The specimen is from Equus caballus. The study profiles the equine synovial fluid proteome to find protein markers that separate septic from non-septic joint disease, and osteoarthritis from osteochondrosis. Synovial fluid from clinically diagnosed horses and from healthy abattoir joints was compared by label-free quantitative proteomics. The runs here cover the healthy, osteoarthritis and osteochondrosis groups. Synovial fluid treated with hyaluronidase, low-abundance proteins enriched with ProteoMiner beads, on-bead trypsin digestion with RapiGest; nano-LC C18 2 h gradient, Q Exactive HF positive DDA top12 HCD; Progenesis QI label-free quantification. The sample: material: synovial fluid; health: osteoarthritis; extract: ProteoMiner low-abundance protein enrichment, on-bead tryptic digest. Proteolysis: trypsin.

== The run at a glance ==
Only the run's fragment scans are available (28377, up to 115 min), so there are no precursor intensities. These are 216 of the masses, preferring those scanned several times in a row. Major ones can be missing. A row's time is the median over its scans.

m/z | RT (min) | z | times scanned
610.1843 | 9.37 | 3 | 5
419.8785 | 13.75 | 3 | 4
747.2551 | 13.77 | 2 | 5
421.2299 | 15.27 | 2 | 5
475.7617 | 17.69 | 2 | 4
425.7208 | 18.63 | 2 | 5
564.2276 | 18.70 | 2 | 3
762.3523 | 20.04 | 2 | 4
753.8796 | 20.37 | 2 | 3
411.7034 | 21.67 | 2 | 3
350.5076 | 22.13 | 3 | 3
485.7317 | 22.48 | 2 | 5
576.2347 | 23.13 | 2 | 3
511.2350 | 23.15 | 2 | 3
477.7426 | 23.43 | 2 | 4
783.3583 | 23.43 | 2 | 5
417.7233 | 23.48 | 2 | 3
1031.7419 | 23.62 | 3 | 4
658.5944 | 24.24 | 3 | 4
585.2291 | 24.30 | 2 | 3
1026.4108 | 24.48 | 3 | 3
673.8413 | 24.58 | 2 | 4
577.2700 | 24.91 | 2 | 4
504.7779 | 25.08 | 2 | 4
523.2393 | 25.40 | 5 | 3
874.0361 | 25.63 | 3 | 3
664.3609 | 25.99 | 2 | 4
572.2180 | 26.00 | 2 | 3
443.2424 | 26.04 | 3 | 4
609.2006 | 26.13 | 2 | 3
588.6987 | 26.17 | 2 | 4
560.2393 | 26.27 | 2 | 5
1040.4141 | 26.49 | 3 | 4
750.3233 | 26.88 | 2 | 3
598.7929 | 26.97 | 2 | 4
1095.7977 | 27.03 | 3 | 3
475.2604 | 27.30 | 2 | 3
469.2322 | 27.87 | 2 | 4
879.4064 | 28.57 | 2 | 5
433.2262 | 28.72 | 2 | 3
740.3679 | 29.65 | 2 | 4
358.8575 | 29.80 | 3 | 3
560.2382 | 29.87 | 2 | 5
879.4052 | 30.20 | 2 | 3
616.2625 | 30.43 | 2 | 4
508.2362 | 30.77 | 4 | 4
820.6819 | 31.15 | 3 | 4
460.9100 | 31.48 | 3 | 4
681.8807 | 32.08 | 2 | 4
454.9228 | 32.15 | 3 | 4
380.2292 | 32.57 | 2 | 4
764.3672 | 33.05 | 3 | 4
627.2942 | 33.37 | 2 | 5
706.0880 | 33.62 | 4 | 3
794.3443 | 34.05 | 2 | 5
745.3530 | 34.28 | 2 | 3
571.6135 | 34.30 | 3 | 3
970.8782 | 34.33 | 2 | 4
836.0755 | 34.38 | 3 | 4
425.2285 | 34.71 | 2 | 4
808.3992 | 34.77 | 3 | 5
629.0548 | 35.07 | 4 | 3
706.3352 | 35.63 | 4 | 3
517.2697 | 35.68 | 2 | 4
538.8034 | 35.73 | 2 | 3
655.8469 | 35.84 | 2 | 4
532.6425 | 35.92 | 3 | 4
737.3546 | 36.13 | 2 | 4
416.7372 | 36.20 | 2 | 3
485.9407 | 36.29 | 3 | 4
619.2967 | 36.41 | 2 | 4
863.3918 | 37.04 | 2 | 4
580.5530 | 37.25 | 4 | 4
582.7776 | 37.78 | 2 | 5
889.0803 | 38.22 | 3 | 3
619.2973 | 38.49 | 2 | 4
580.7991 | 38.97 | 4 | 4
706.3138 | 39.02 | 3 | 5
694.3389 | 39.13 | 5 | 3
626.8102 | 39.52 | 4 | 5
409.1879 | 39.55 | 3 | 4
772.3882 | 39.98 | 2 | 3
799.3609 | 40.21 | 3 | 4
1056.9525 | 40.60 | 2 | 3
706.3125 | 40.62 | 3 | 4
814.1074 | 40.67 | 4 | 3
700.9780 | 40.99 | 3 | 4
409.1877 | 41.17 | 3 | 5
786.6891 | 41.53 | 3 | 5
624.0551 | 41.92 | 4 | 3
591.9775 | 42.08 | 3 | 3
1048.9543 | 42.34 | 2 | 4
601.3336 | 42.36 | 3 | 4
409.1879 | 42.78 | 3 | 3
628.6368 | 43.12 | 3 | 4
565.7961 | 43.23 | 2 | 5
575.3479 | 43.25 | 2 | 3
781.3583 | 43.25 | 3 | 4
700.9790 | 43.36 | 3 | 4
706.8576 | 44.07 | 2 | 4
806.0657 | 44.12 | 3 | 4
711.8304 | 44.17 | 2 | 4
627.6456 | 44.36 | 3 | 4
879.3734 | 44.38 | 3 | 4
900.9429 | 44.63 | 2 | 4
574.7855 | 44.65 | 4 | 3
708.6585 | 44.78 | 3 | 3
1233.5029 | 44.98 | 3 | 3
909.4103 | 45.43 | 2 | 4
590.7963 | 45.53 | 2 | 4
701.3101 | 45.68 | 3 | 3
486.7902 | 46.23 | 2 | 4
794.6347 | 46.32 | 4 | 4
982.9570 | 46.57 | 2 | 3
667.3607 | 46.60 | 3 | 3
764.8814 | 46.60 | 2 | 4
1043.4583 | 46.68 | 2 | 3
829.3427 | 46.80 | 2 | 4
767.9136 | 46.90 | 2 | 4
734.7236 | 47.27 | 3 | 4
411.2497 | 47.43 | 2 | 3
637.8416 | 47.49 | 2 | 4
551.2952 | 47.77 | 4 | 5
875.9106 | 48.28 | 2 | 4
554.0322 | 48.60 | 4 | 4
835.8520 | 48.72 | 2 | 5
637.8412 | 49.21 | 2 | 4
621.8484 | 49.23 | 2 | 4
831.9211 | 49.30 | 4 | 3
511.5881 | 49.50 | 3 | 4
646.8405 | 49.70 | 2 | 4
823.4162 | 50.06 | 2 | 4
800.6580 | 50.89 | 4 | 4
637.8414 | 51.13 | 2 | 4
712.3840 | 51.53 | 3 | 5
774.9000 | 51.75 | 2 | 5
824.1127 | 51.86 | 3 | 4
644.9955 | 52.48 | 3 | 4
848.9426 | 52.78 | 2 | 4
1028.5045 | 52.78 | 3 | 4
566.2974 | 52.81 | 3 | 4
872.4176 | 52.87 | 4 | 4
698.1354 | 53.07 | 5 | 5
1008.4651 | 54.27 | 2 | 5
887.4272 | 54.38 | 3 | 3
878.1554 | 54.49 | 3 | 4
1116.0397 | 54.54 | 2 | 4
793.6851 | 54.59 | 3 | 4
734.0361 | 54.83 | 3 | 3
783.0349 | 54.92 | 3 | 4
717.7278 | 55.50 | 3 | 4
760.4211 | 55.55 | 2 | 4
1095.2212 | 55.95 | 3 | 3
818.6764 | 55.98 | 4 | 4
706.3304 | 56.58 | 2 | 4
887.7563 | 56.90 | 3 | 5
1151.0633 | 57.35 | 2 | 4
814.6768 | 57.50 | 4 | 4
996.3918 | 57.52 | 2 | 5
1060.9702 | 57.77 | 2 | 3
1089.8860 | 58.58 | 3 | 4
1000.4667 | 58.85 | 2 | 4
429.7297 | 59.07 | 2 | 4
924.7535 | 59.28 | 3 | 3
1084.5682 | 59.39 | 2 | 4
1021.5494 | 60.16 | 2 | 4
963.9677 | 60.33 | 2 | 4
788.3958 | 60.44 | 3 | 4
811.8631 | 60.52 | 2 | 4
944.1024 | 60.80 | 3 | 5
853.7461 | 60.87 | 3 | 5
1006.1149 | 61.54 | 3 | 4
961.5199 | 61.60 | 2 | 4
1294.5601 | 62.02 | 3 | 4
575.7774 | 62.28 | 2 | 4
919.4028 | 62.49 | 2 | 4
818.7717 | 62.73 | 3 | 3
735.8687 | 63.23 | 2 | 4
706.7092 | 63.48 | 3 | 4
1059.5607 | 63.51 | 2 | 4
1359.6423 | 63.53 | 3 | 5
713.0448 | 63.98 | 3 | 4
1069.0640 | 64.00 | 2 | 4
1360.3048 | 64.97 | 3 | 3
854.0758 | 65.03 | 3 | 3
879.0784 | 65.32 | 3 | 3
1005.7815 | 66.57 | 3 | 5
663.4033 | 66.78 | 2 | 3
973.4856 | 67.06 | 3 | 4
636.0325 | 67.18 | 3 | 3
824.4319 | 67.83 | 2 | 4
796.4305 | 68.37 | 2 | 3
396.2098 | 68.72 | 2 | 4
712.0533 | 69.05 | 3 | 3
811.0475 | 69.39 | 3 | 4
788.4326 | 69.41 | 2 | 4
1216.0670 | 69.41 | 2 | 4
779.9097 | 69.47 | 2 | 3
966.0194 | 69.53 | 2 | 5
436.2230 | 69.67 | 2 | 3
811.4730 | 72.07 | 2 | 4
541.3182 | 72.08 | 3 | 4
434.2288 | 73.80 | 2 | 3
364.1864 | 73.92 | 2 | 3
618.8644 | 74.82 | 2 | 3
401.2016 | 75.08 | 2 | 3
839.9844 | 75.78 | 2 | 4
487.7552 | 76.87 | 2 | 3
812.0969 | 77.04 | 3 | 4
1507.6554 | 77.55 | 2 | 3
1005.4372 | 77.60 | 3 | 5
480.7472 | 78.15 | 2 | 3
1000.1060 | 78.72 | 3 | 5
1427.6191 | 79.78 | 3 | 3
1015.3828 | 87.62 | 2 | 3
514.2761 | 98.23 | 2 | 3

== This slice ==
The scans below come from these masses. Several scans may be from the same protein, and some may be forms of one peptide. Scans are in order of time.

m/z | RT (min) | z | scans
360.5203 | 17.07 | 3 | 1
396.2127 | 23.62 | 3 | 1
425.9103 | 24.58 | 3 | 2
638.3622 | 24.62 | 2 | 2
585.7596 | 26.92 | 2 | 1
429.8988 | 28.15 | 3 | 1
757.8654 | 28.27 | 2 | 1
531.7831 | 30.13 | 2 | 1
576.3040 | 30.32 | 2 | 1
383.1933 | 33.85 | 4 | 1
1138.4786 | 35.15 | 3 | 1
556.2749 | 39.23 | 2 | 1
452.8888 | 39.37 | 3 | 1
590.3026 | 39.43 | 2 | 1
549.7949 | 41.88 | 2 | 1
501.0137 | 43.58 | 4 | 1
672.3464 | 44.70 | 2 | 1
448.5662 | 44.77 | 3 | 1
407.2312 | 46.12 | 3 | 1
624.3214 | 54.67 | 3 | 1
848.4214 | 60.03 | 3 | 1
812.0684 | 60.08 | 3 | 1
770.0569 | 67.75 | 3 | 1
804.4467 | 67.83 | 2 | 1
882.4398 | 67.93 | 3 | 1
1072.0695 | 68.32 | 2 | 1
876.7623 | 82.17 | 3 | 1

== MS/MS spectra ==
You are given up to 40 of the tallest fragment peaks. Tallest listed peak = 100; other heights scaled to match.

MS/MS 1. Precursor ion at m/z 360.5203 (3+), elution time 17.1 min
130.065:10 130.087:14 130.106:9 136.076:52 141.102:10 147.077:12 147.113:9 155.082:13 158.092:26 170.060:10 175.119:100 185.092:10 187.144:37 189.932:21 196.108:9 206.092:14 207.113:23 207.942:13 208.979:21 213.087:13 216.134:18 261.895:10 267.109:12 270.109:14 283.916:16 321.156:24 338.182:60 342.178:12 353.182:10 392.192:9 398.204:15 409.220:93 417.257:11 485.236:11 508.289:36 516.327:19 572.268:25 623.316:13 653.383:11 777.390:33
Annotation: 136.076 immonium Y, 147.077 a2, 155.082 internal GP, 158.092 y1-NH3, 175.119 y1, 185.092 internal PD-CO, 213.087 internal PD, 216.134 internal SK, 270.109 internal GPD, 321.156 y2-NH3, 338.182 y2, 342.178 b4-H2O, 392.192 y3-NH3, 398.204 internal KGPD, 409.220 y3, 508.289 y4, 572.268 b6, 623.316 y5, 777.390 y7
Peptide matches:
* SSKGPDVAYR [almost certain]
Protein: Collagen type V alpha 1 chain (COL5A1, A0A5F5PRZ7)

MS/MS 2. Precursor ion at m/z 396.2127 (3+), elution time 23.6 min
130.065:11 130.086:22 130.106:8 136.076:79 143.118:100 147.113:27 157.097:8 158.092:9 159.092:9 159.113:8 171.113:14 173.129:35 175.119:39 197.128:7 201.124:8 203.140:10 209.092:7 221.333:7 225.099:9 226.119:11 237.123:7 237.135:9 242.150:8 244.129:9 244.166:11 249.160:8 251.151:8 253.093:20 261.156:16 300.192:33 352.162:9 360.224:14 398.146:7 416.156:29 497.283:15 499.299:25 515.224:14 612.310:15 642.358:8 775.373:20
Annotation: 130.086 y1-NH3, 136.076 immonium Y, 143.118 a2, 147.113 y1, 157.097 internal VG, 171.113 b2, 225.099 internal DH-CO, 237.135 internal HV, 242.150 internal GAL, 244.129 y2-NH3, 253.093 internal DH, 261.156 y2, 352.162 internal DHV, 360.224 y3, 416.156 internal YDH, 497.283 y4, 515.224 internal YDHV, 612.310 y5, 775.373 y6
Peptide matches:
* AVGALYDHVNK [almost certain]
Protein: Apolipoprotein B (APOB, A0A3Q2HRX3)

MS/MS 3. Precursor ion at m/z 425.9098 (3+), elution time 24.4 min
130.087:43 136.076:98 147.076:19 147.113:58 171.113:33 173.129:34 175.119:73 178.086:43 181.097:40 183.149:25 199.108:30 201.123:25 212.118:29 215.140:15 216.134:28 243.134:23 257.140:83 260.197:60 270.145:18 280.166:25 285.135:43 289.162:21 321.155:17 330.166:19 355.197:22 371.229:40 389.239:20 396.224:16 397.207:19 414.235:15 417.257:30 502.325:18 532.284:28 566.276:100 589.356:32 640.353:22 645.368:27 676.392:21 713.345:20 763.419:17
Annotation: 130.087 y1-NH3, 147.113 y1, 199.108 b2-NH3, 216.134 b2, 260.197 y2, 330.166 internal SIE, 371.229 y3-H2O, 389.239 y3, 396.224 b4-H2O, 397.207 b4-NH3, 414.235 b4, 502.325 y4, 589.356 y5, 676.392 y6, 763.419 y7
Peptide matches:
* SKPTVSSSIELK [almost certain]
Protein: Apolipoprotein B (APOB, A0A3Q2HRX3)

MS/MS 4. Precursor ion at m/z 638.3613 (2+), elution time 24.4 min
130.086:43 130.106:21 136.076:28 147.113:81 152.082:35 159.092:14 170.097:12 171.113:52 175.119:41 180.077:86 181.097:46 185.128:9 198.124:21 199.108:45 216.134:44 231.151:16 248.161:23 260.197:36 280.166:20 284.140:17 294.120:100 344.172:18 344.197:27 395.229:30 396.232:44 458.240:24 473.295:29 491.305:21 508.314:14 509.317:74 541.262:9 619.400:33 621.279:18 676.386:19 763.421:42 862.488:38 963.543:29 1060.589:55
The same neutral mass as scan 3, at another charge and at about the same time. The peaks in common include scan 3's b2, y1, y2, y6 and y7.
Annotation: 130.086 y1-NH3, 147.113 y1, 198.124 b2-H2O, 199.108 b2-NH3, 216.134 b2, 260.197 y2, 676.386 y6, 763.421 y7, 862.488 y8, 963.543 y9, 1060.589 y10
Peptide matches:
* SKPTVSSSIELK [almost certain]
Protein: Apolipoprotein B (APOB, A0A3Q2HRX3)

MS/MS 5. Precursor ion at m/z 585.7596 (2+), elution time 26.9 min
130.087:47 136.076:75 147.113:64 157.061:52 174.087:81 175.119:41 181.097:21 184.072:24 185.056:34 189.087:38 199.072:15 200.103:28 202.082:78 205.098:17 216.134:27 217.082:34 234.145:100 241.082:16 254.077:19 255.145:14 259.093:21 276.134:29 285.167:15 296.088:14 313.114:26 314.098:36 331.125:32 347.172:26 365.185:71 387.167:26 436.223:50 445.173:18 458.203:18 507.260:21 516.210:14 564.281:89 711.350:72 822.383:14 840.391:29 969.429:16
Annotation: 130.087 y1-NH3, 147.113 y1, 174.087 a2, 184.072 b2-H2O, 185.056 b2-NH3, 189.087 internal SE-CO, 199.072 internal SE-H2O, 200.103 internal GAA, 202.082 b2, 205.098 internal FG, 216.134 y2-H2O, 217.082 internal SE, 234.145 y2, 241.082 internal EE-H2O, 259.093 internal EE, 276.134 internal FGA, 313.114 b3-H2O, 314.098 b3-NH3, 331.125 b3, 347.172 y3-H2O, 365.185 y3, 436.223 y4, 507.260 y5, 564.281 y6, 711.350 y7, 822.383 y8-H2O, 840.391 y8, 969.429 y9
Peptide matches:
* NSEEFGAAMSK [almost certain]
Protein: Apolipoprotein B (APOB, A0A3Q2HRX3)

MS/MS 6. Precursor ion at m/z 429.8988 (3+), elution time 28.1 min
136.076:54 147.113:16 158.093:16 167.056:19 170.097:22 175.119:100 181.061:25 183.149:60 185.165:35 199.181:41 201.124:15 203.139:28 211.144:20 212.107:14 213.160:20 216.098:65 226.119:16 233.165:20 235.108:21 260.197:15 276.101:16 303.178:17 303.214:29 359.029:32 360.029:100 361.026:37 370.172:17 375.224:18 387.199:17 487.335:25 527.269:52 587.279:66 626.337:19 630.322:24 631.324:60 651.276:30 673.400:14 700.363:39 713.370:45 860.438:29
Annotation: 158.093 y1-NH3, 175.119 y1, 212.107 y4-NH3^2, 216.098 b2, 303.178 y3, 527.269 y5, 626.337 y6, 713.370 y7, 860.438 y8
Peptide matches:
* SQVLFSVSHGAR [almost certain]
Protein: Chondroitin sulfate proteoglycan 4 (CSPG4, F6T201)

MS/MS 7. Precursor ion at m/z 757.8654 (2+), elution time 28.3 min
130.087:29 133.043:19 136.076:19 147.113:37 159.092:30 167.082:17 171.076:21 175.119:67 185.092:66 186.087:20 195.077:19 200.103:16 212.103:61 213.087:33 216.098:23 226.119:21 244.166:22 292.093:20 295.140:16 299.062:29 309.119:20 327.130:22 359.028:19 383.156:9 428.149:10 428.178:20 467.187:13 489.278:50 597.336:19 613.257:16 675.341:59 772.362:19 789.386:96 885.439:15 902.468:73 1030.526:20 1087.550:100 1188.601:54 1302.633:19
Annotation: 175.119 y1, 185.092 a2, 186.087 internal GQ, 195.077 b2-H2O, 212.103 internal PN, 213.087 b2, 216.098 internal NT, 309.119 b3-H2O, 327.130 b3, 428.178 b4, 467.187 b5-H2O, 489.278 y4, 613.257 b6, 675.341 y6, 772.362 y7-NH3, 789.386 y7, 885.439 y8-NH3, 902.468 y8, 1030.526 y9, 1087.550 y10, 1188.601 y11, 1302.633 y12
Peptide matches:
* DPNTGQLNGESNLR [almost certain]
Protein: Apolipoprotein B (APOB, A0A3Q2HRX3)

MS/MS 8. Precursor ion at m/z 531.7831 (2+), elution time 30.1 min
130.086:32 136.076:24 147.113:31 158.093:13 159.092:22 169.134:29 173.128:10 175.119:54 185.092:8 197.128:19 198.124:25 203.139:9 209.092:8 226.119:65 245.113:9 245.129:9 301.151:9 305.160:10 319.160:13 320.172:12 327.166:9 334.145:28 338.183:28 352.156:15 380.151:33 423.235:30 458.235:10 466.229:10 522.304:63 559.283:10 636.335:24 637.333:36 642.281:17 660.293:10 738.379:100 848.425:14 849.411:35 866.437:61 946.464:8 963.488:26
Annotation: 158.093 y1-NH3, 169.134 a2, 175.119 y1, 197.128 b2, 198.124 internal PQ-CO, 226.119 internal PQ, 305.160 y2-NH3, 327.166 internal PQT, 423.235 y3, 522.304 y4, 637.333 y5, 738.379 y6, 848.425 y7-H2O, 849.411 y7-NH3, 866.437 y7, 946.464 y8-NH3, 963.488 y8
Peptide matches:
* VPQTDVTFR [almost certain]
Protein: Apolipoprotein B (APOB, A0A3Q2HRX3)

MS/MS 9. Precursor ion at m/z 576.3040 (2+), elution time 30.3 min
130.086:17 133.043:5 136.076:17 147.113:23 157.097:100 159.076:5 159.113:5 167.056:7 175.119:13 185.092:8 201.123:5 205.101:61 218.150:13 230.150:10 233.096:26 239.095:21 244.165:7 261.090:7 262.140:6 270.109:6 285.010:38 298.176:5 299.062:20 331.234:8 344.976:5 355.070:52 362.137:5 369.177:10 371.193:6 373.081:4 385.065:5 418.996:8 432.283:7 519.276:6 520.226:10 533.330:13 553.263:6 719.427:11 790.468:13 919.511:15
Annotation: 130.086 y1-NH3, 147.113 y1, 201.123 y2-NH3, 205.101 a2, 218.150 y2, 233.096 b2, 331.234 y3, 362.137 b3, 432.283 y4, 533.330 y5, 719.427 y7, 790.468 y8, 919.511 y9
Peptide matches:
* TMEASVTTIAK [almost certain]
Protein: Apolipoprotein B (APOB, A0A3Q2HRX3)

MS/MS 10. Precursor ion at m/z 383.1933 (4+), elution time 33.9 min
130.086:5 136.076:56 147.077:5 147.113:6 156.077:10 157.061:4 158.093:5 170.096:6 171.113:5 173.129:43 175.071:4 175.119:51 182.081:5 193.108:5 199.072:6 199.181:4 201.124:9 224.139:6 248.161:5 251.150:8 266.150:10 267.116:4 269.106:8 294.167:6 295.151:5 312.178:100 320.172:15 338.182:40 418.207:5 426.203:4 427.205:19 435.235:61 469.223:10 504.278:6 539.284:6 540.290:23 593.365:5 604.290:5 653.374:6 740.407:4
Annotation: 136.076 immonium Y, 147.077 internal SS-CO, 157.061 internal SS-H2O, 158.093 y1-NH3, 173.129 a2, 175.071 internal SS, 175.119 y1, 201.124 b2, 251.150 internal LH, 269.106 internal HM, 294.167 y2-H2O, 295.151 y2-NH3, 312.178 y2, 320.172 b3-H2O, 338.182 b3, 427.205 y3, 469.223 b4, 540.290 y4, 653.374 y5, 740.407 y6
Peptide matches:
* SLHMYASSLLDHR [almost certain]
Protein: Apolipoprotein B (APOB, A0A3Q2HRX3)

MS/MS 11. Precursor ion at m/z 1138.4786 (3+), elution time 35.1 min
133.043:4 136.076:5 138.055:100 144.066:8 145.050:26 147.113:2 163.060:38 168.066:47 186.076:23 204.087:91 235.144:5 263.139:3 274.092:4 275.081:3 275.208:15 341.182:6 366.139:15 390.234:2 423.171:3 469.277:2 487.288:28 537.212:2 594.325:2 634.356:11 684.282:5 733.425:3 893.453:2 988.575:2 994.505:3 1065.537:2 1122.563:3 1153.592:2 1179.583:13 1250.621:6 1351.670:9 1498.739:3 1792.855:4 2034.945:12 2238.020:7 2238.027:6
Annotation: 133.043 immonium C(cam), 136.076 immonium Y, 138.055 HexNAc fragment oxonium, 144.066 HexNAc fragment oxonium, 147.113 y1, 168.066 HexNAc-2H2O oxonium, 186.076 HexNAc-H2O oxonium, 204.087 HexNAc oxonium, 235.144 a2, 263.139 b2, 275.081 internal C[Carbamidomethyl]N, 275.208 y2, 341.182 internal PDK, 366.139 HexHexNAc oxonium, 390.234 y3, 423.171 b3, 469.277 y4-H2O, 487.288 y4, 537.212 b4, 634.356 y5, 684.282 b5, 733.425 y6, 893.453 y7, 994.505 y8, 1065.537 y9, 1122.563 y10, 1179.583 y11, 1250.621 y12, 1351.670 y13, 1498.739 y14, 2034.945 Y0, 2238.020 Y1
Peptide matches:
* VYC[Carbamidomethyl]N[Glycan:HexNAc2Hex6]FTAGGATC[Carbamidomethyl]VFPDKK [highly likely]
Protein: Collagen type V alpha 1 chain (COL5A1, A0A5F5PRZ7)

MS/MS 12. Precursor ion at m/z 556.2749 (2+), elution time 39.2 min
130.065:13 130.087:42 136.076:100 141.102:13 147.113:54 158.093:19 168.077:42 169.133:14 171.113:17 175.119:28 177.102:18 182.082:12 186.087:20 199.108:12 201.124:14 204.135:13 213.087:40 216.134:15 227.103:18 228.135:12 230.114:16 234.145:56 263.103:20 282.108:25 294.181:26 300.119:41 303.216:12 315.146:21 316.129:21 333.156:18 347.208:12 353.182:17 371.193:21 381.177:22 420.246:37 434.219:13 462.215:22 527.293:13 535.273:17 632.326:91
Annotation: 130.087 y1-NH3, 147.113 y1, 158.093 a2, 168.077 b2-H2O, 186.087 b2, 213.087 internal PD, 216.134 y2-H2O, 234.145 y2, 282.108 internal PDS-H2O, 300.119 internal PDS, 315.146 b3-H2O, 316.129 b3-NH3, 333.156 b3, 420.246 y4, 462.215 b4-H2O, 535.273 y5, 632.326 y6
Peptide matches:
* QGFFPDSVSK [almost certain]
Protein: Apolipoprotein B (APOB, A0A3Q2HRX3)

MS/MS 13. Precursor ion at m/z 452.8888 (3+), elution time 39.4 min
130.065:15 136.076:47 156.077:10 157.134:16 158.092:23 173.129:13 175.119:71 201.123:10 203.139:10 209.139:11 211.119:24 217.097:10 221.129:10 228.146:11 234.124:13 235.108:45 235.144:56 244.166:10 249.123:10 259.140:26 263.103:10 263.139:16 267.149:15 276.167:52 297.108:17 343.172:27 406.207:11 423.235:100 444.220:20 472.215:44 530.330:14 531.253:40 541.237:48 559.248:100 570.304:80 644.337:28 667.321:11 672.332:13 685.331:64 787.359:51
Annotation: 158.092 y1-NH3, 173.129 internal SL-CO, 175.119 y1, 201.123 internal SL, 211.119 b2-NH3, 221.129 internal FT-CO, 228.146 b2, 235.108 internal DF-CO, 249.123 internal FT, 259.140 y2-NH3, 263.103 internal DF, 276.167 y2, 343.172 b3, 406.207 y3-NH3, 423.235 y3, 444.220 a4, 472.215 b4, 531.253 a5, 541.237 b5-H2O, 559.248 b5, 570.304 y4, 644.337 a6, 667.321 y5-H2O, 672.332 b6, 685.331 y5, 787.359 b7
Peptide matches:
* ARDESLDFFTR [almost certain]
Protein: Apolipoprotein B (APOB, A0A3Q2HRX3)

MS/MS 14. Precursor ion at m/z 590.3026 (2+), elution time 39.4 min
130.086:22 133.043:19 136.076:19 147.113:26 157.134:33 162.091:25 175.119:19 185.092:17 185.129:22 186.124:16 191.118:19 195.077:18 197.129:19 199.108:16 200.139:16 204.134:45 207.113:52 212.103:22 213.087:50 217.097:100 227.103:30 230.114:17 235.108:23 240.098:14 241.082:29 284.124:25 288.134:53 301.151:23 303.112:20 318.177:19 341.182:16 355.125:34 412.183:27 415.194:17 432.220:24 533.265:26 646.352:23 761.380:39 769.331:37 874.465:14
Annotation: 130.086 y1-NH3, 147.113 y1, 157.134 internal AL-CO, 185.129 internal AL, 186.124 y2-H2O, 204.134 y2, 207.113 a2, 217.097 b2-H2O, 235.108 b2, 288.134 b3-H2O, 301.151 y3-NH3, 318.177 y3, 415.194 y4-NH3, 432.220 y4, 533.265 y5, 646.352 y6, 761.380 y7, 874.465 y8
Peptide matches:
* FSALDLTNNGK [almost certain]
Protein: Apolipoprotein B (APOB, A0A3Q2HRX3)

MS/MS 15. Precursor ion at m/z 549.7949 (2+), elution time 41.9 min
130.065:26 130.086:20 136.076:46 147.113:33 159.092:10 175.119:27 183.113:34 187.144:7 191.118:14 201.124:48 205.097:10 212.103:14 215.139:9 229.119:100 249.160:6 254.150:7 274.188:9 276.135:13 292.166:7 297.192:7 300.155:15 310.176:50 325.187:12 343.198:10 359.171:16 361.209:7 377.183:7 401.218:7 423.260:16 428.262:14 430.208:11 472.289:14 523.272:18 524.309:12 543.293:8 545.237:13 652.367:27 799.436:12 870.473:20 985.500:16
Annotation: 130.086 y1-NH3, 136.076 immonium Y, 147.113 y1, 187.144 internal TI-CO, 201.124 a2, 205.097 internal FG, 215.139 internal TI, 229.119 b2, 276.135 internal AFG, 292.166 y2-H2O, 300.155 b3, 310.176 y2, 343.198 internal GATI, 377.183 internal FGAT, 423.260 y3, 524.309 y4, 652.367 y6, 799.436 y7, 870.473 y8, 985.500 y9
Peptide matches:
* IDAFGATIYK [almost certain]
Protein: Apolipoprotein B (APOB, A0A3Q2HRX3)

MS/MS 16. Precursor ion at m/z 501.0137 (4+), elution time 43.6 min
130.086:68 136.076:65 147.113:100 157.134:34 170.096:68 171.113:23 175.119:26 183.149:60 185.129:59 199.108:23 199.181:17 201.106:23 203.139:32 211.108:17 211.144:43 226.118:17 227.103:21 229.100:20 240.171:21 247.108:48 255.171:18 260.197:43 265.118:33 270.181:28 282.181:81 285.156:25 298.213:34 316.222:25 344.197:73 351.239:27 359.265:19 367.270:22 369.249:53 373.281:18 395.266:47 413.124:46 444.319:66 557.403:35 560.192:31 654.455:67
Annotation: 130.086 y1-NH3, 147.113 y1, 260.197 y2, 282.181 internal PLA, 298.213 internal LAL, 373.281 y3, 395.266 internal PLAL, 413.124 b3, 444.319 y4, 557.403 y5, 560.192 b4, 654.455 y6
Peptide matches:
* C[Carbamidomethyl]DHFKPMSTGVSPLALIK [highly likely]
Protein: Apolipoprotein B (APOB, A0A3Q2HRX3)

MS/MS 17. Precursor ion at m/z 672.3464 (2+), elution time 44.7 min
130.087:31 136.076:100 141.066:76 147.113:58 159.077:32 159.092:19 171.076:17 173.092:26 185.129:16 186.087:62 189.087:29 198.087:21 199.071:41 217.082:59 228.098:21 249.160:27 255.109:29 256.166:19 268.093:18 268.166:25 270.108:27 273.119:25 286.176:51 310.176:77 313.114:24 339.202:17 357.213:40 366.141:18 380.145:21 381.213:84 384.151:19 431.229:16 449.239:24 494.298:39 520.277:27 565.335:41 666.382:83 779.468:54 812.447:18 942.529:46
Annotation: 130.087 y1-NH3, 136.076 immonium Y, 141.066 internal AS-H2O, 147.113 y1, 159.077 internal AS, 173.092 internal TA, 185.129 internal AL, 186.087 b3, 189.087 internal SE-CO, 199.071 internal SE-H2O, 217.082 internal SE, 255.109 b4-H2O, 256.166 internal ALA, 268.166 internal ITA-H2O, 273.119 b4, 286.176 internal ITA, 310.176 y2, 357.213 internal TALA, 380.145 internal SEY, 381.213 y3, 384.151 b5-H2O, 449.239 internal YITA, 494.298 y4, 565.335 y5, 666.382 y6, 779.468 y7, 942.529 y8
Peptide matches:
* GGASEYITALAYK [almost certain]
Protein: Complement component C8 beta chain (C8B, A0A3Q2LBD1)

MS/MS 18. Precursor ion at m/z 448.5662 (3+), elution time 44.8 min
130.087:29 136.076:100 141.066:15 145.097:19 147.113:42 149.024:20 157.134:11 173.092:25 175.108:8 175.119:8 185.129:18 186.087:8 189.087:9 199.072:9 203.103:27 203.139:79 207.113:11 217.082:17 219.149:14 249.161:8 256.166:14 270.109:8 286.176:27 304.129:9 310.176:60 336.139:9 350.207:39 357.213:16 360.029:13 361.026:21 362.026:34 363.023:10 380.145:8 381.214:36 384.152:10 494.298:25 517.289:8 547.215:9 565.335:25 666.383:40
The same neutral mass as scan 17, at another charge and at about the same time. Shared peaks include that scan's b3, y1, y2, y3, y4, y5 and y6.
Annotation: 130.087 y1-NH3, 136.076 immonium Y, 145.097 internal TA-CO, 147.113 y1, 157.134 internal AL-CO, 173.092 internal TA, 185.129 internal AL, 186.087 b3, 189.087 internal SE-CO, 199.072 internal SE-H2O, 217.082 internal SE, 256.166 internal ALA, 286.176 internal ITA, 310.176 y2, 357.213 internal TALA, 380.145 internal SEY, 381.214 y3, 384.152 b5-H2O, 494.298 y4, 547.215 b6-H2O, 565.335 y5, 666.383 y6
Peptide matches:
* GGASEYITALAYK [almost certain]
Protein: Complement component C8 beta chain (C8B, A0A3Q2LBD1)

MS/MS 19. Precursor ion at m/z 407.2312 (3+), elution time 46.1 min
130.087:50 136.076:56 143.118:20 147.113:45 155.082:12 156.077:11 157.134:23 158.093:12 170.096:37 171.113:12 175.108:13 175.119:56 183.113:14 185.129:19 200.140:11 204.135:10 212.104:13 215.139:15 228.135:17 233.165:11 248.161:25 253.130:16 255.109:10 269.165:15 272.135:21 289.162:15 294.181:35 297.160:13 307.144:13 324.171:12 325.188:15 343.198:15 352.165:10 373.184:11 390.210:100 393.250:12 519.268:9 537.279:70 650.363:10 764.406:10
Annotation: 143.118 internal GI-CO, 157.134 a2, 158.093 y1-NH3, 171.113 internal GI, 175.119 y1, 185.129 b2, 200.140 internal IN-CO, 228.135 internal IN, 272.135 y2-NH3, 289.162 y2, 325.188 b4-H2O, 343.198 b4, 373.184 y3-NH3, 390.210 y3, 519.268 y4-H2O, 537.279 y4, 650.363 y5, 764.406 y6
Peptide matches:
* LATGINLFTNR [almost certain]
Protein: Complement component C8 beta chain (C8B, A0A3Q2LBD1)

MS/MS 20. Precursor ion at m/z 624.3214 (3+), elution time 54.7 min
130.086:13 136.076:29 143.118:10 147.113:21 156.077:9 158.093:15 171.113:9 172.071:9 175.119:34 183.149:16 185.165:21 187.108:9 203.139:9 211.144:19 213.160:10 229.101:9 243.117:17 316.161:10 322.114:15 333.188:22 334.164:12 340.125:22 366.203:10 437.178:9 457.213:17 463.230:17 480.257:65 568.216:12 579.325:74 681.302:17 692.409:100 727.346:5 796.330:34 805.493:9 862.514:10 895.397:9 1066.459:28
Annotation: 143.118 internal GI-CO, 158.093 y1-NH3, 171.113 internal GI, 172.071 internal NG, 175.119 y1, 185.165 internal IV-CO, 213.160 internal IV, 229.101 internal PM, 316.161 y3-NH3, 322.114 b3-H2O, 333.188 y3, 340.125 b3, 437.178 b4, 457.213 internal PMID, 463.230 y4-NH3, 480.257 y4, 568.216 b5, 579.325 y5, 681.302 b6, 692.409 y6, 796.330 b7, 805.493 y7, 862.514 y8, 895.397 b8, 1066.459 b10
Peptide matches:
* SDHPMIDVNGIIVFGTR [almost certain]
Protein: Collagen type V alpha 1 chain (COL5A1, A0A5F5PRZ7)

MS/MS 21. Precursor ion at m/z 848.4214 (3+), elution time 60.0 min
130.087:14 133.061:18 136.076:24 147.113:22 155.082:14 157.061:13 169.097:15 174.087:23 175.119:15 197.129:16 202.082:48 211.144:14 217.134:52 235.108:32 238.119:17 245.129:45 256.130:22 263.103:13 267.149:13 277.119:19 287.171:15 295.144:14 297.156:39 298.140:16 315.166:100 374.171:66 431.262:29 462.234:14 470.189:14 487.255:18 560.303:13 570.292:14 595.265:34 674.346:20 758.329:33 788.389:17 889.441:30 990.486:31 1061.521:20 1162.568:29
Annotation: 130.087 y1-NH3, 147.113 y1, 174.087 a2, 202.082 b2, 217.134 internal PF-CO, 235.108 internal FS, 245.129 internal PF, 267.149 internal FF-CO, 277.119 internal FE, 287.171 a3, 295.144 internal FF, 297.156 b3-H2O, 298.140 b3-NH3, 315.166 b3, 374.171 internal PFE, 431.262 y4, 462.234 b4, 487.255 internal PFEI, 560.303 y5, 674.346 y6, 788.389 y7, 889.441 y8, 990.486 y9, 1061.521 y10, 1162.568 y11
Peptide matches:
* NSLFFSAQPFEITATTNNEGNLK [almost certain]
Protein: Apolipoprotein B (APOB, A0A3Q2HRX3)

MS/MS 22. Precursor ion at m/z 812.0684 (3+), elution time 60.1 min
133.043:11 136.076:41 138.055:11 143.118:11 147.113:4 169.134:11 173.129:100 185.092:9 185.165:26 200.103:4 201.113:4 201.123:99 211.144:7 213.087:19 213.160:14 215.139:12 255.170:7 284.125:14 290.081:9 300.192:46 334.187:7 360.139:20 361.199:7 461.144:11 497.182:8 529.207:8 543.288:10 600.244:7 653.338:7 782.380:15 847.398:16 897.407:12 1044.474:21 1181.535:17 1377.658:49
Annotation: 133.043 immonium C(cam), 173.129 a2, 185.165 internal IV-CO, 201.123 b2, 211.144 internal LP, 213.160 internal IV, 290.081 internal C[Carbamidomethyl]E, 300.192 b3, 334.187 internal PVH, 461.144 internal C[Carbamidomethyl]ENG, 529.207 internal HFDE, 653.338 y5, 782.380 y6, 897.407 y7, 1044.474 y8, 1181.535 y9, 1377.658 y11
Peptide matches:
* SIVIAC[Carbamidomethyl]ENGLPVHFDESFFRP [highly likely]
Protein: Angiogenin (ANG, Q5VI84)

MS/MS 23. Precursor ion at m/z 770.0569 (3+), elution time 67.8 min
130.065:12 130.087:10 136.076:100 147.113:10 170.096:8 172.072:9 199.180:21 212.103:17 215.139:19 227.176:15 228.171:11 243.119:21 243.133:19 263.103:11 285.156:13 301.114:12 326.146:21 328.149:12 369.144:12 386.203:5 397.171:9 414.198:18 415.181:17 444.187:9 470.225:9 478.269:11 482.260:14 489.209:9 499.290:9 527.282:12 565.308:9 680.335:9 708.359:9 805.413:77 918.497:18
Annotation: 130.087 y1-NH3, 136.076 immonium Y, 147.113 y1, 172.072 internal GN, 199.180 internal LI-CO, 212.103 internal PN, 215.139 a2, 227.176 internal LI, 243.133 b2, 263.103 internal FD, 285.156 internal GNL, 301.114 internal EGN, 326.146 internal PNN, 328.149 internal PTE, 386.203 a4, 397.171 b4-NH3, 414.198 b4, 415.181 internal PTES, 478.269 y4, 489.209 internal PNNY, 499.290 a5, 527.282 b5, 708.359 y6, 805.413 y7, 918.497 y8
Peptide matches:
* IEGNLIFDPNNYLPTESMLK [highly likely]
Protein: Apolipoprotein B (APOB, A0A3Q2HRX3)

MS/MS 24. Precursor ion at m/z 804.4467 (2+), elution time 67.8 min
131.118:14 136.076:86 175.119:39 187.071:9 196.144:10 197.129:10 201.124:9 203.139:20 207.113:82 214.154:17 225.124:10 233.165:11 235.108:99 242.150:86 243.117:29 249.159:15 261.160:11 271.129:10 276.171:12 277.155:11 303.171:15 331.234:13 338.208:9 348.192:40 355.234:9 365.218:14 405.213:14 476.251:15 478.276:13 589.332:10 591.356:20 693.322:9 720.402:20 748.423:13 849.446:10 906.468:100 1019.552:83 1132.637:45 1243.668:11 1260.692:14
Annotation: 136.076 immonium Y, 175.119 y1, 187.071 internal GE, 207.113 a2, 214.154 internal LQ-CO, 235.108 b2, 242.150 internal LQ, 249.159 internal YL-CO, 277.155 internal YL, 348.192 b3, 355.234 internal LQI, 405.213 internal YLQ, 476.251 b4, 478.276 y4, 589.332 b5, 591.356 y5, 720.402 y6, 849.446 y7, 906.468 y8, 1019.552 y9, 1132.637 y10, 1243.668 y11-NH3, 1260.692 y11
Peptide matches:
* AYLQILGEELGFVR [almost certain]
Protein: Apolipoprotein B (APOB, A0A3Q2HRX3)

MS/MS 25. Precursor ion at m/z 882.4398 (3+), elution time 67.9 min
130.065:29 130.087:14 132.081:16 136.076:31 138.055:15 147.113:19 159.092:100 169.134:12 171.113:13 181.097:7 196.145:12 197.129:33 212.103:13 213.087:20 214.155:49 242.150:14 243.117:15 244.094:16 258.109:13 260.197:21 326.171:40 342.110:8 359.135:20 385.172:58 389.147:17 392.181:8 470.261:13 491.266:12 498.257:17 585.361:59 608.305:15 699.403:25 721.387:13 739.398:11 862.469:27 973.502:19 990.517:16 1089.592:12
Annotation: 130.087 y1-NH3, 136.076 immonium Y, 147.113 y1, 159.092 immonium W, 171.113 internal AV, 212.103 internal NP, 213.087 internal PD, 214.155 a2, 242.150 b2, 244.094 internal GDA, 258.109 internal QE, 260.197 y2, 326.171 internal PDI, 359.135 internal WGD, 385.172 internal PTAD, 389.147 internal MQE, 498.257 internal PTADL, 585.361 y5, 608.305 b6-H2O, 699.403 y6, 721.387 b7-H2O, 739.398 b7, 862.469 y7, 973.502 y8-NH3, 990.517 y8, 1089.592 y9
Peptide matches:
* QLPTADLMQEWGDAVQYNPDIIK [highly likely]
Protein: Complement component C8 beta chain (C8B, A0A3Q2LBD1)

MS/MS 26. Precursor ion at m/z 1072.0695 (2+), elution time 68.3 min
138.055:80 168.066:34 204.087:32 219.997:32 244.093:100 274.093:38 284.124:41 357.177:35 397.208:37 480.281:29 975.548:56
Annotation: 244.093 b2, 284.124 internal PAD, 357.177 b3, 397.208 internal LPAD, 480.281 y4, 975.548 y9
Peptide matches:
* DQLEAAQEAVLPADIVFSVK [about even]
Protein: Chondroitin sulfate proteoglycan 4 (CSPG4, F6T201), if the peptide is right

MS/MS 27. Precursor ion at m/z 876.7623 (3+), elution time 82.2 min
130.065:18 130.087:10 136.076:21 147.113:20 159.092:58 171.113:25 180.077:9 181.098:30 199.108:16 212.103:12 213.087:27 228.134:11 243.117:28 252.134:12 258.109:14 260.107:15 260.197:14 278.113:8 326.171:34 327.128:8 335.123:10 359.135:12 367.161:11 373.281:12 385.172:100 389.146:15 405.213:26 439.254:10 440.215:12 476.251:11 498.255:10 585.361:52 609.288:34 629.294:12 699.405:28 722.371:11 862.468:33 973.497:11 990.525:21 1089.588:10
Compared with scan 25, the neutral mass is about 17.03 Da lighter. The peaks in common include scan 25's y1, y2, y5, y6, y7, y8 and y9. Moved by the same mass: scan 25's b7 to 722.371.
Annotation: 130.087 y1-NH3, 136.076 immonium Y, 147.113 y1, 159.092 immonium W, 171.113 internal AV, 181.098 internal PT-H2O, 199.108 internal PT, 212.103 internal NP, 213.087 internal PD, 228.134 internal VQ, 258.109 internal QE, 260.107 internal MQ, 260.197 y2, 278.113 internal YN, 326.171 internal PDI, 327.128 internal NPD, 359.135 internal WGD, 373.281 y3, 385.172 internal PTAD, 389.146 internal MQE, 405.213 b4-H2O, 439.254 internal PDII, 440.215 internal NPDI, 476.251 b5-H2O, 498.255 internal PTADL, 585.361 y5, 609.288 b6, 629.294 internal PTADLM, 699.405 y6, 722.371 b7, 862.468 y7, 973.497 y8-NH3, 990.525 y8, 1089.588 y9
Peptide matches:
* [Gln->pyro-Glu]-QLPTADLMQEWGDAVQYNPDIIK [highly likely]
Protein: Complement component C8 beta chain (C8B, A0A3Q2LBD1)

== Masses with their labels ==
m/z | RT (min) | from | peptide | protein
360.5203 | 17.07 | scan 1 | SSKGPDVAYR | COL5A1
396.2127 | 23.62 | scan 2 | AVGALYDHVNK | APOB
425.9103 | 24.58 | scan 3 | SKPTVSSSIELK | APOB
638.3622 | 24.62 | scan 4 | SKPTVSSSIELK | APOB
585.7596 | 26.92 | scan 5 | NSEEFGAAMSK | APOB
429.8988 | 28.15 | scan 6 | SQVLFSVSHGAR | CSPG4
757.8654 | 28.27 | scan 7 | DPNTGQLNGESNLR | APOB
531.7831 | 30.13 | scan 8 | VPQTDVTFR | APOB
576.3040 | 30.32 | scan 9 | TMEASVTTIAK | APOB
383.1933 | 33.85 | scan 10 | SLHMYASSLLDHR | APOB
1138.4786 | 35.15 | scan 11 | VYC[Carbamidomethyl]N[Glycan:HexNAc2Hex6]FTAGGATC[Carbamidomethyl]VFPDKK | COL5A1
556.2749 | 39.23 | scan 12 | QGFFPDSVSK | APOB
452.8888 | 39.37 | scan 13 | ARDESLDFFTR | APOB
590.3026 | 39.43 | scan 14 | FSALDLTNNGK | APOB
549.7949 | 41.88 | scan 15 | IDAFGATIYK | APOB
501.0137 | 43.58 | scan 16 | C[Carbamidomethyl]DHFKPMSTGVSPLALIK | APOB
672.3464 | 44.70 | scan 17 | GGASEYITALAYK | C8B
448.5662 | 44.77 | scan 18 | GGASEYITALAYK | C8B
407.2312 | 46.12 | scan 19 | LATGINLFTNR | C8B
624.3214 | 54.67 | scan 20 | SDHPMIDVNGIIVFGTR | COL5A1
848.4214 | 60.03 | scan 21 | NSLFFSAQPFEITATTNNEGNLK | APOB
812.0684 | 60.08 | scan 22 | SIVIAC[Carbamidomethyl]ENGLPVHFDESFFRP | ANG
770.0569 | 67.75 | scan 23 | IEGNLIFDPNNYLPTESMLK | APOB
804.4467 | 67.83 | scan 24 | AYLQILGEELGFVR | APOB
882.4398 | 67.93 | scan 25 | QLPTADLMQEWGDAVQYNPDIIK | C8B
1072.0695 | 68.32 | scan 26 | DQLEAAQEAVLPADIVFSVK (uncertain) | CSPG4, if the peptide is right
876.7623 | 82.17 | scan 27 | [Gln->pyro-Glu]-QLPTADLMQEWGDAVQYNPDIIK | C8B

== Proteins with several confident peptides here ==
- Scans 1, 11 and 20: 3 peptides of Collagen type V alpha 1 chain (COL5A1, A0A5F5PRZ7). These scans cover residues 68-77, 195-211 and 1674-1691 of its 1843 residues.
- Scans 2, 3, 4, 5, 7, 8, 9, 10, 12, 13, 14, 15, 16, 21, 23 and 24: 15 peptides of Apolipoprotein B (APOB, A0A3Q2HRX3). These scans cover residues 113-123, 207-224, 650-669, 703-712, 770-783, 1198-1219, 1503-1516, 1797-1807, 2328-2337, 3030-3052, 3202-3212, 3412-3422, 3442-3453 and 4065-4075 of its 4562 residues.
- Scans 17, 18, 19, 25 and 27: 3 peptides of Complement component C8 beta chain (C8B, A0A3Q2LBD1). These scans cover residues 175-185 and 429-464 of its 590 residues.